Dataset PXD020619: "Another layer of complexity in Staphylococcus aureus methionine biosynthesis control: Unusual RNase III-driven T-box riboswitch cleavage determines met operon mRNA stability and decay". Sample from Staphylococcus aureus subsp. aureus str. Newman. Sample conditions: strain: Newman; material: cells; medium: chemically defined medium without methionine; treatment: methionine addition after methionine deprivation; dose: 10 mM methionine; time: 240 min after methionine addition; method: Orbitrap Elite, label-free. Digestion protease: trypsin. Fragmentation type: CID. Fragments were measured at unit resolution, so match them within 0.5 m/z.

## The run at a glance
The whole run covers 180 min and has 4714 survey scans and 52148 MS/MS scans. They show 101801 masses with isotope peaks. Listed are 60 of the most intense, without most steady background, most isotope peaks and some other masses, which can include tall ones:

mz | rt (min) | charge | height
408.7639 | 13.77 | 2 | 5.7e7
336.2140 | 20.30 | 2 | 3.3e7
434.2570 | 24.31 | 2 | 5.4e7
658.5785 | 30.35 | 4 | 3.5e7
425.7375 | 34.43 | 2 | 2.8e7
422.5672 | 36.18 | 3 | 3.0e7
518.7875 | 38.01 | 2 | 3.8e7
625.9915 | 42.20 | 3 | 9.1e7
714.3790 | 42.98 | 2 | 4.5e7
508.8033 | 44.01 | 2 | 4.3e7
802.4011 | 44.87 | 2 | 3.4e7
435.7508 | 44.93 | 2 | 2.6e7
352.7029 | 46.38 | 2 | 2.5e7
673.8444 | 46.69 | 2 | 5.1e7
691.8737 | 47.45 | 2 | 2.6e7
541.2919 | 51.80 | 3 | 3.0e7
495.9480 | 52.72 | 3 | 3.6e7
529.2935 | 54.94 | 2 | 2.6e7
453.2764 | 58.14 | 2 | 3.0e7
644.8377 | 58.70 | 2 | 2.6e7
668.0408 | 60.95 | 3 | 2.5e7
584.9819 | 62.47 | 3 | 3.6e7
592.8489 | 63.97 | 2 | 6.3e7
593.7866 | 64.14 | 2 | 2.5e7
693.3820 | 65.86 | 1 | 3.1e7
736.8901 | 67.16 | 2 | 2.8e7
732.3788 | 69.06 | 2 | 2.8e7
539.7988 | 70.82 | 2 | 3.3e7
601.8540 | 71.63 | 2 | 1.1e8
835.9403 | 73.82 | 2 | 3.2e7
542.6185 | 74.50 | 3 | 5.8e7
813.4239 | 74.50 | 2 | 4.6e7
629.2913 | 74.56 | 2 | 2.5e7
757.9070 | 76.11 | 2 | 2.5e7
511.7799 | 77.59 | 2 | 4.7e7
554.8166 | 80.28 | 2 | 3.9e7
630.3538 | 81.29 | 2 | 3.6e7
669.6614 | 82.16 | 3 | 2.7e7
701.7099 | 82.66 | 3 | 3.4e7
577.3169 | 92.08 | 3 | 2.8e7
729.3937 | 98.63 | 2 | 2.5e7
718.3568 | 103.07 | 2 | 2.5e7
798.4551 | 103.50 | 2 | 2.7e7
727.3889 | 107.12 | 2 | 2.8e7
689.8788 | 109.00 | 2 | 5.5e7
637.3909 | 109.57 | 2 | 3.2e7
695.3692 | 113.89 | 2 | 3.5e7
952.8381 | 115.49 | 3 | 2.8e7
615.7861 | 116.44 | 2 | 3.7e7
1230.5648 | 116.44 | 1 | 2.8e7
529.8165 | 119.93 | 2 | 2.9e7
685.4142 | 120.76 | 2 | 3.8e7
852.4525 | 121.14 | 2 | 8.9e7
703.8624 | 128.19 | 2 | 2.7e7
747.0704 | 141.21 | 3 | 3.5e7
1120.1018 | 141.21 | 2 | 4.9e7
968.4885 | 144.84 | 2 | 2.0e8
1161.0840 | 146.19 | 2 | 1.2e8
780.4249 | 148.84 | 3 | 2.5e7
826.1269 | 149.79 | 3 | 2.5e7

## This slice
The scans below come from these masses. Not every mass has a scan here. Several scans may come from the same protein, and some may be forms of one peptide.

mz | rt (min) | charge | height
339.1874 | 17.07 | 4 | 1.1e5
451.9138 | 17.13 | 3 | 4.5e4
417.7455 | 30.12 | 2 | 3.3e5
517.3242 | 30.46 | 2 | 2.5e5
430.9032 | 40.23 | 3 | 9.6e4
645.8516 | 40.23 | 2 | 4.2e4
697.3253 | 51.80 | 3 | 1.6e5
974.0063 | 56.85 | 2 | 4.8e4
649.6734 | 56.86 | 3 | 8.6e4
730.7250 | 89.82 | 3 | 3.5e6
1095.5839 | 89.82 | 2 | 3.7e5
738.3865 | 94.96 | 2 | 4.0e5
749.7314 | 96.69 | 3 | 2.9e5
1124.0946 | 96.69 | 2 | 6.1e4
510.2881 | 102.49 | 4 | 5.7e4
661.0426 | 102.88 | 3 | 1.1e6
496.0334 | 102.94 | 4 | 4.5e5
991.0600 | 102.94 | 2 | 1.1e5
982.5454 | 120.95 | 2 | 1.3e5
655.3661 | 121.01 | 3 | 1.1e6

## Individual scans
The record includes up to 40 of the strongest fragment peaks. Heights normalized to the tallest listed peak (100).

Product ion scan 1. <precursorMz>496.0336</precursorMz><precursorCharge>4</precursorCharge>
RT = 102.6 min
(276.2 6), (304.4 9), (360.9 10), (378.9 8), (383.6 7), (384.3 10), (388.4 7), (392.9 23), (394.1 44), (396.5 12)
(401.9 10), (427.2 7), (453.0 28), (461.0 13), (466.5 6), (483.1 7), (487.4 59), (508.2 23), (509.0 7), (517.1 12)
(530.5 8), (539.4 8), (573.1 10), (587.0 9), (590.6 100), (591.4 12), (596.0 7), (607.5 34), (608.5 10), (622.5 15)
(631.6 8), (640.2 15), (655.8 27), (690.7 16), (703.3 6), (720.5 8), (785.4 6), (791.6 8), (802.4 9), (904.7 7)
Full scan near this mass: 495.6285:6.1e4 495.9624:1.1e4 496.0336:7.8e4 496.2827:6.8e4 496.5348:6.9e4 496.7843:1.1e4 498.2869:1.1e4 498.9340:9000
Peptide: QKDTETVFQLALPHLIK
Reliability: firm, 99%
From: Glutamate--tRNA ligase (gltX, A6QEI0)
Peak assignments: y(5)^2+ (304.4) | y(6)^2+ (360.9) | y(10)^3+ (394.1) | y(7)^2+ (396.5) | b(7)^2+ (401.9) | y(11)^3+ (427.2) | y(8)^2+ (453.0) | y(12)^3+ (461.0) | b(8)-H2O^2+ (466.5) | y(9)^2+ (517.1) | b(9)-H2O^2+ (530.5) | b(9)^2+ (539.4) | b(10)-H2O^2+ (587.0) | y(10)^2+ (590.6) | b(10)^2+ (596.0) | y(5) (607.5) | y(5) 13C (608.5) | b(11)-H2O^2+ (622.5) | y(11)^2+ (640.2) | y(12)^2+ (690.7) | b(6) (703.3) | y(6) (720.5) | b(7)-NH3 (785.4) | y(7) (791.6) | b(7) (802.4) | y(8) (904.7)

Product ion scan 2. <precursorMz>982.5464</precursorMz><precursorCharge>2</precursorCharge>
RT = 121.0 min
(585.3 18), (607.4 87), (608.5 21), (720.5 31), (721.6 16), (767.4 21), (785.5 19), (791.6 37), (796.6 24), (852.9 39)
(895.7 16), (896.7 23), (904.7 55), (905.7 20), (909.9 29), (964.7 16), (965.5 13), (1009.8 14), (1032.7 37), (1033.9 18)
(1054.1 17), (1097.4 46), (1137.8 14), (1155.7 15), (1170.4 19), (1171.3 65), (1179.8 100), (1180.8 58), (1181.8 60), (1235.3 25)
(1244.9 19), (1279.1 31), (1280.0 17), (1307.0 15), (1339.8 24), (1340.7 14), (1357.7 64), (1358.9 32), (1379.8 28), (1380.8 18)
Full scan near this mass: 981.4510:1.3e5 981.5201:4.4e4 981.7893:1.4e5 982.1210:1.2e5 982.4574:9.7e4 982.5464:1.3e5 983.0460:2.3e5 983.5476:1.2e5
Relative to scan 1, this peptide measures about 17.03 Da lighter. Shared peaks include scan 1's y(5), y(6), y(7) and y(8). Moved by the same mass: scan 1's b(7) to 785.5.
Peptide: [Gln->pyro-Glu]-QKDTETVFQLALPHLIK
Reliability: firm, 99%
From: Glutamate--tRNA ligase (gltX, A6QEI0)
Peak assignments: b(5) (585.3) | y(5) (607.4) | y(5) 13C (608.5) | y(6) (720.5) | y(6) 13C (721.6) | b(7)-H2O (767.4) | b(7) (785.5) | y(7) (791.6) | b(14)^2+ or y(14)-H2O^2+ (796.6) | y(8) (904.7) | y(8) 13C (905.7) | y(9) (1032.7) | y(9) 13C (1033.9) | b(10)-H2O (1155.7) | y(10) (1179.8) | y(10) 13C (1180.8) | b(12)-H2O (1339.8) | b(12) (1357.7) | b(12) 13C (1358.9) | y(12) (1379.8) | y(12) 13C (1380.8)

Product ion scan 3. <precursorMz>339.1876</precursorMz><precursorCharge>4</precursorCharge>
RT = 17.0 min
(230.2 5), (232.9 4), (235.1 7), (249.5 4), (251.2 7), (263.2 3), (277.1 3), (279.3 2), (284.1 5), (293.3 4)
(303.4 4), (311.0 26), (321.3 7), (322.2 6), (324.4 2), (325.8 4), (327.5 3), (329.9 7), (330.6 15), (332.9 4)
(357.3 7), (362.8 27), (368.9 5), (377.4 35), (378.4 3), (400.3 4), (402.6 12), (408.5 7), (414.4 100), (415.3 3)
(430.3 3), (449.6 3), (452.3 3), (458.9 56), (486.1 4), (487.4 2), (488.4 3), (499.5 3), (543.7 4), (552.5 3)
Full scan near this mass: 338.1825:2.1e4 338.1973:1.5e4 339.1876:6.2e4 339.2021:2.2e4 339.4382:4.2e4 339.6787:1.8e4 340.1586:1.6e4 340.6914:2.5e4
Peptide: KERLNQFFGSK
Reliability: good, 85%
Alternative assignments: something unlisted, speculative, 15%
From: Phage conserved Open Reading Frame 51 (NCTC10702_00587, A0A380ECJ6)
Peak assignments: y(7)^2+ or b(3) (414.4) | b(7)^2+ (458.9)

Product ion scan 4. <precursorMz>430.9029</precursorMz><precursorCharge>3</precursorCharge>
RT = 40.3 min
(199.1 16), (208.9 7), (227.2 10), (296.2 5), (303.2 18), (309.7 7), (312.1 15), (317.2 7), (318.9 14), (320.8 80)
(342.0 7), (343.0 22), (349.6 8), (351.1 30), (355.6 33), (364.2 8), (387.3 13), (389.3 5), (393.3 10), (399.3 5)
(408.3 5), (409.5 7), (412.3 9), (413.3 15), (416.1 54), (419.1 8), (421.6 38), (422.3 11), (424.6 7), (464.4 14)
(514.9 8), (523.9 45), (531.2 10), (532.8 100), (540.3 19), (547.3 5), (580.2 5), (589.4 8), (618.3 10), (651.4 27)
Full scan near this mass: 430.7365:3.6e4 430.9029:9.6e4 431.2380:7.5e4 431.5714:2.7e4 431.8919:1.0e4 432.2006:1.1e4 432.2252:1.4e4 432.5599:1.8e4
Peptide: IIHTADWHLGK
Reliability: firm, 99%
From: Nuclease SbcCD subunit D (sbcD, A6QGP7)
Peak assignments: a(2) (199.1) | b(2) (227.2) | y(3) (317.2) | y(5)^2+ (320.8) | y(9)^3+ (355.6) | b(3) (364.2) | y(10)^3+ (393.3) | y(8)^2+ (464.4) | y(9)^2+ (532.8) | y(10)^2+ (589.4) | b(6) (651.4)

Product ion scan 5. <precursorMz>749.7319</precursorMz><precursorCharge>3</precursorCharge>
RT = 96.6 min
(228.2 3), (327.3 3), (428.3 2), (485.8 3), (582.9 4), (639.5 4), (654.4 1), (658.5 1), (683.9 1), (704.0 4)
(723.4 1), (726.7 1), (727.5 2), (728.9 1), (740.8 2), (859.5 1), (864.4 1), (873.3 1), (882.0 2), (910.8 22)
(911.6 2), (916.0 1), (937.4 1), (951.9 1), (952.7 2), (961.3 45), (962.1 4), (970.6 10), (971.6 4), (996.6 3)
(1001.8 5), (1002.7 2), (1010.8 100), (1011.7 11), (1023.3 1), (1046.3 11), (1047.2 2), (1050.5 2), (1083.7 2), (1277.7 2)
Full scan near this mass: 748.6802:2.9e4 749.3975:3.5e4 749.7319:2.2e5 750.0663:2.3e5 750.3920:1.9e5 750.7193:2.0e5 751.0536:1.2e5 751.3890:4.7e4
Peptide: [Carbamidomethyl]-VAVTGQMHGPELPNTIEVLGK
Reliability: good, 85%
Alternative assignments: something unlisted, speculative, 15%
From: Glutamate--tRNA ligase (gltX, A6QEI0)
Peak assignments: b(2) (228.2) | b(3) (327.3) | b(4) (428.3) | y(9)^2+ (485.8) | b(11)^2+ (582.9) | b(12)^2+ (639.5) | y(6) (658.5) | b(7)-NH3 (727.5) | y(17)^2+ (910.8) | y(18)^2+ (961.3) | y(9) (970.6) | y(9) 13C (971.6) | y(19)-H2O^2+ (1001.8) | y(19)^2+ (1010.8) | y(20)^2+ (1046.3) | y(10) (1083.7) | b(12) (1277.7)

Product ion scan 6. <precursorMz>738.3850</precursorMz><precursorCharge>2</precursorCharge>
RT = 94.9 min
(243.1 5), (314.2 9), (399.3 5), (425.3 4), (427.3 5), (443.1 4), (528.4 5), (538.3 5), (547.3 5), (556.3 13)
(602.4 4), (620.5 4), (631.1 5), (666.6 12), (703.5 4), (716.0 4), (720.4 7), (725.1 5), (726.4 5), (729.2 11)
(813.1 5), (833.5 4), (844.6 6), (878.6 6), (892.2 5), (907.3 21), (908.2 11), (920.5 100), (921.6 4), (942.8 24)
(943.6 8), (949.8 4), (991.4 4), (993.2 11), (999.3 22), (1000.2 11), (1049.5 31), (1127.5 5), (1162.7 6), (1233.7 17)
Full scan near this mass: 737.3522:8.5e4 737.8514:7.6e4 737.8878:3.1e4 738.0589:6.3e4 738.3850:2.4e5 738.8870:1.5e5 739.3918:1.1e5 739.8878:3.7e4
Peptide: LEALEPFESAEIK
Reliability: good, 90%
From: Glutamate--tRNA ligase (gltX, A6QEI0)
Peak assignments: b(2) (243.1) | b(3) (314.2) | a(4) (399.3) | b(4) (427.3) | a(5) (528.4) | b(5)-H2O (538.3) | y(5) (547.3) | b(5) (556.3) | prec-H2O^2+ (729.2) | y(8) (920.5) | y(8) 13C (921.6) | y(9) (1049.5) | y(10) (1162.7) | y(11) (1233.7)

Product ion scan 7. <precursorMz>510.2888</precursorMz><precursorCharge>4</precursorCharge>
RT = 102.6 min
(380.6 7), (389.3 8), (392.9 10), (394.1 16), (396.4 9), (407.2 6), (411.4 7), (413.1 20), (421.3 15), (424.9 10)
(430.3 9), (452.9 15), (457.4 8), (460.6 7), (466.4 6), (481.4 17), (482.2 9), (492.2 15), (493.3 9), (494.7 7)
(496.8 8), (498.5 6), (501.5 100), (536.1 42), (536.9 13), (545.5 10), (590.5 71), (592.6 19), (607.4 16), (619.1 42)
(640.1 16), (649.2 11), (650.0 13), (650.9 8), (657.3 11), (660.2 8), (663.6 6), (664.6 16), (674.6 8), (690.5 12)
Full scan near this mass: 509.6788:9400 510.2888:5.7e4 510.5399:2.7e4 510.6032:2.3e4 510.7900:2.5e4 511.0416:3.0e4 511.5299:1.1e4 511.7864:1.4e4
Peptide: [Carbamidomethyl]-QKDTETVFQLALPHLIK
Reliability: speculative, 35%
Alternative assignments: QK[Carbamidomethyl]DTETVFQLALPHLIK, speculative, 20%; QKD[Carbamidomethyl]TETVFQLALPHLIK, speculative, 5%; QKDTE[Carbamidomethyl]TVFQLALPHLIK, speculative, 5%; something unlisted, speculative, 35%
From: Glutamate--tRNA ligase (gltX, A6QEI0), if the peptide is right
Peak assignments (top candidate): b(6)^2+ (380.6) | b(7)^2+ (430.3) | y(8)^2+ (452.9) | y(10)^2+ (590.5) | y(5) (607.4) | y(11)^2+ (640.1) | y(12)^2+ (690.5)

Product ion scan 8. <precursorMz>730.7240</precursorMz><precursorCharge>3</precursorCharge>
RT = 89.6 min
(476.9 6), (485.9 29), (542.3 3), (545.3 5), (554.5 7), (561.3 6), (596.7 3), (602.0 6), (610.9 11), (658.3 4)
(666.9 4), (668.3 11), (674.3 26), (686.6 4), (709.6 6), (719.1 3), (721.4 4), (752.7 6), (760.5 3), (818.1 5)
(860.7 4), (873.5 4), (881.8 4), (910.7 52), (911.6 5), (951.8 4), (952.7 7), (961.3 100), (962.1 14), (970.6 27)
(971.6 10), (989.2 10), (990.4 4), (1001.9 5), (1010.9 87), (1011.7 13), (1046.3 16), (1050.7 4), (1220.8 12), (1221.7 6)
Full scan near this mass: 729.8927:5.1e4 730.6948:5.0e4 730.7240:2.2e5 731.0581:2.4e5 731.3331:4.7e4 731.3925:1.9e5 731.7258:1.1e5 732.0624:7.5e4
Compared with scan 5, this peptide measures about 57.02 Da lighter. Recurring here: that scan's y(6), y(9), y(9)^2+, y(17)^2+, y(18)^2+, y(19)^2+ and y(20)^2+. Moved by the same mass, divided by the ion's charge: that scan's b(11)^2+ to 554.5, b(12) to 1220.8, b(12)^2+ to 610.9.
Peptide: VAVTGQMHGPELPNTIEVLGK
Reliability: firm, 99%
From: Glutamate--tRNA ligase (gltX, A6QEI0)
Peak assignments: y(9)^2+ (485.9) | y(10)^2+ (542.3) | y(5) (545.3) | b(11)^2+ (554.5) | b(12)^2+ (610.9) | y(6) (658.3) | y(19)-H2O^3+ (668.3) | y(19)^3+ (674.3) | y(14)^2+ (752.7) | y(15)^2+ (818.1) | y(8) (873.5) | y(17)^2+ (910.7) | y(18)^2+ (961.3) | y(9) (970.6) | y(9) 13C (971.6) | y(19)^2+ (1010.9) | y(20)^2+ (1046.3) | b(12) (1220.8) | b(12) 13C (1221.7)

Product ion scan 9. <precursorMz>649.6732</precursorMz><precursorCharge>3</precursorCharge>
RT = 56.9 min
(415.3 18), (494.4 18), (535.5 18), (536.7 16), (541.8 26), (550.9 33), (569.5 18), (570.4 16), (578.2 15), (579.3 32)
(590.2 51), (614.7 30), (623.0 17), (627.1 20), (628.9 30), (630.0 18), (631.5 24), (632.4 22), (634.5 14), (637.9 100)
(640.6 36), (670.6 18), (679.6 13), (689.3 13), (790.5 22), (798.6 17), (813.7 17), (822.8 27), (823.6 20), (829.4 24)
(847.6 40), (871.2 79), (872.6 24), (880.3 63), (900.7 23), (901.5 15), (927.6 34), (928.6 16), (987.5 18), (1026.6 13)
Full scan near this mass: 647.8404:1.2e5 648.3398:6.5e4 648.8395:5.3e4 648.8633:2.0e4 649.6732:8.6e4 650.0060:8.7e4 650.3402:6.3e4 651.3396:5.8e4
Peptide: TSDSERPLTIGTVESVQK
Reliability: good, 90%
From: Nuclease SbcCD subunit D (sbcD, A6QGP7)
Peak assignments: b(9)^2+ (494.4) | b(10)-H2O^2+ (541.8) | b(10)^2+ (550.9) | b(11)^2+ (579.3) | y(5) (590.2) | b(13)-H2O^2+ (670.6) | b(13)^2+ (679.6) | y(6) (689.3) | y(7) (790.5) | y(15)^2+ (822.8) | y(8)-H2O (829.4) | y(8) (847.6) | y(16)^2+ (880.3) | b(9) (987.5)

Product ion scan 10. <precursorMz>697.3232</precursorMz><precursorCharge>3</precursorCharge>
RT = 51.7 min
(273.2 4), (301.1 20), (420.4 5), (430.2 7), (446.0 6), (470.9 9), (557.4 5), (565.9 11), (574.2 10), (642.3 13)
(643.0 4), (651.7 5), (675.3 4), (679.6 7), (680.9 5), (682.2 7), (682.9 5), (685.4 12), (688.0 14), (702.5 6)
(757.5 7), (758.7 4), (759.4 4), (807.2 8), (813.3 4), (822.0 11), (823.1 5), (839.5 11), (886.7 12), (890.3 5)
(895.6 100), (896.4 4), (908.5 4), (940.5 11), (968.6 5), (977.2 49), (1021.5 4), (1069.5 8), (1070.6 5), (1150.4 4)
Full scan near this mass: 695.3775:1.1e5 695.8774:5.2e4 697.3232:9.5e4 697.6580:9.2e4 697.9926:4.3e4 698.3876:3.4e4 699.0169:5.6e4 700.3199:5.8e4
Peptide: HYFEDDTIETHQQGITR
Reliability: firm, 99%
From: Nuclease SbcCD subunit D (sbcD, A6QGP7)
Peak assignments: a(2) (273.2) | b(2) (301.1) | b(3)-H2O (430.2) | y(8)^2+ (470.9) | y(5)-NH3 (557.4) | y(5) (574.2) | y(11)^2+ (642.3) | y(6)-NH3 (685.4) | y(6) (702.5) | y(13)^2+ (757.5) | b(6) (807.2) | y(14)^2+ (822.0) | y(7) (839.5) | y(15)-H2O^2+ (886.7) | b(7)-H2O (890.3) | y(15)^2+ (895.6) | y(8) (940.5) | y(16)^2+ (977.2) | b(8) (1021.5) | y(9) (1069.5) | y(9) 13C (1070.6) | b(9) (1150.4)

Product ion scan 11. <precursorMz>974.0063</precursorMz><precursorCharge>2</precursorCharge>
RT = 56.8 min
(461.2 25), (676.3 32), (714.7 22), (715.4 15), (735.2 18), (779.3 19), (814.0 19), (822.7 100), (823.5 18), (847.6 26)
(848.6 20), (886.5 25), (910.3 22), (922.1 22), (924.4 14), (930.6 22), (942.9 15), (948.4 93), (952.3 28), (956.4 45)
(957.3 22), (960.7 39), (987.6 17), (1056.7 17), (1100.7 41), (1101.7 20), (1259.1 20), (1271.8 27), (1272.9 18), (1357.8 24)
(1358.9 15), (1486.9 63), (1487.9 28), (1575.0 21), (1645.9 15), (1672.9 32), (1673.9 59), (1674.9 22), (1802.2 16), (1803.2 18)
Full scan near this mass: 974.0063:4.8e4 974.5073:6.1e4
The same neutral mass as scan 9, in a different charge state and at about the same time. Shared peaks include that scan's b(9), y(8) and y(15)^2+.
Peptide: TSDSERPLTIGTVESVQK
Reliability: firm, 99%
From: Nuclease SbcCD subunit D (sbcD, A6QGP7)
Peak assignments: y(4) (461.2) | b(6) (676.3) | y(13)^2+ (714.7) | y(14)^2+ (779.3) | y(15)^2+ (822.7) | y(8) (847.6) | b(8) (886.5) | y(9) (960.7) | b(9) (987.6) | b(10) (1100.7) | b(10) 13C (1101.7) | y(12) (1271.8) | y(12) 13C (1272.9) | b(13) (1357.8) | b(13) 13C (1358.9) | b(14) (1486.9) | b(14) 13C (1487.9) | b(16) (1672.9)

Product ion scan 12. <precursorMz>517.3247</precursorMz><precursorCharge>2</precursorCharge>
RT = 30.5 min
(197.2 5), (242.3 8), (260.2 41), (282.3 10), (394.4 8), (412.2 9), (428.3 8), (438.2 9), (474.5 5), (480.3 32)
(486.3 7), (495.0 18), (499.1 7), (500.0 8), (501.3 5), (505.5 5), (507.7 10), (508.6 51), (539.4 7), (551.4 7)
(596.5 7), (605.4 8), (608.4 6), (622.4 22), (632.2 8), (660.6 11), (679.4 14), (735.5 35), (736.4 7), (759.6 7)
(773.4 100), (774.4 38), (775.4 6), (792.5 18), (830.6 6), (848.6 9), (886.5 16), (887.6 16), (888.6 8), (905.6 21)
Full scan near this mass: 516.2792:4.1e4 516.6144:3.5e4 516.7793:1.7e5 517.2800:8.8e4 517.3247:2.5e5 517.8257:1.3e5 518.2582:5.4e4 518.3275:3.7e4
Peptide: K[Carbamidomethyl]LIALYQK
Reliability: speculative, 25%
Alternative assignments: [Carbamidomethyl]-KLIALYQK, speculative, 15%; something unlisted, tentative, 60%
From: Glutamate--tRNA ligase (gltX, A6QEI0), if the peptide is right
Peak assignments (top candidate): b(4)^2+ (242.3) | b(2)-NH3 (282.3) | b(3)-H2O (394.4) | b(3) (412.2) | y(3) (438.2) | prec-H2O^2+ (508.6) | y(4) (551.4) | b(5) (596.5) | y(5)-NH3 (605.4) | y(5) (622.4) | y(6) (735.5) | y(6) 13C (736.4) | b(6) (759.6) | y(7)-H2O (830.6) | y(7) (848.6) | b(7) (887.6) | b(7) 13C (888.6)

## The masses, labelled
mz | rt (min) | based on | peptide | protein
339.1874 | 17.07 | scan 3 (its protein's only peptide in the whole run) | KERLNQFFGSK | Phage conserved Open Reading Frame 51 (A0A380ECJ6) (rests on one peptide)
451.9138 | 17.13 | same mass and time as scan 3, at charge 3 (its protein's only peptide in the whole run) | KERLNQFFGSK | Phage conserved Open Reading Frame 51 (A0A380ECJ6) (rests on one peptide)
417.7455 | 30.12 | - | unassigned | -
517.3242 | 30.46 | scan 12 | K[Carbamidomethyl]LIALYQK (only a guess) | gltX, if the peptide is right
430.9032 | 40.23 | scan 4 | IIHTADWHLGK | sbcD
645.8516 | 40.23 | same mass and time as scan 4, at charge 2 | IIHTADWHLGK | sbcD
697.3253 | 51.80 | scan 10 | HYFEDDTIETHQQGITR | sbcD
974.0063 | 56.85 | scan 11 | TSDSERPLTIGTVESVQK | sbcD
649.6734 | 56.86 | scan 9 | TSDSERPLTIGTVESVQK | sbcD
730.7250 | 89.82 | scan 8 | VAVTGQMHGPELPNTIEVLGK | gltX
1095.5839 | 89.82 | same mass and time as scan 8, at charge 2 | VAVTGQMHGPELPNTIEVLGK | gltX
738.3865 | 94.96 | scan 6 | LEALEPFESAEIK | gltX
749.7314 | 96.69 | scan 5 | [Carbamidomethyl]-VAVTGQMHGPELPNTIEVLGK | gltX
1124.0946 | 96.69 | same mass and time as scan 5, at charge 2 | [Carbamidomethyl]-VAVTGQMHGPELPNTIEVLGK | gltX
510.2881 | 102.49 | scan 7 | [Carbamidomethyl]-QKDTETVFQLALPHLIK (only a guess) | gltX, if the peptide is right
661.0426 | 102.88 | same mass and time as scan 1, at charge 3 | QKDTETVFQLALPHLIK | gltX
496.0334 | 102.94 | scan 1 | QKDTETVFQLALPHLIK | gltX
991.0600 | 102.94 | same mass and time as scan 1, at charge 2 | QKDTETVFQLALPHLIK | gltX
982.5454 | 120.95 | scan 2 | [Gln->pyro-Glu]-QKDTETVFQLALPHLIK | gltX
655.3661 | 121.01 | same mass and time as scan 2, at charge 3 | [Gln->pyro-Glu]-QKDTETVFQLALPHLIK | gltX

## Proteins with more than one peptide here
- Scans 1, 2, 5, 6 and 8: 3 peptides of Glutamate--tRNA ligase (gltX, A6QEI0). These scans cover residues 331-347, 418-430 and 453-473 of its 484 residues. Scans 7 and 12 may belong here too.
- Scans 4, 9, 10 and 11: 3 peptides of Nuclease SbcCD subunit D (sbcD, A6QGP7). These scans cover residues 3-13, 136-152 and 180-197 of its 373 residues.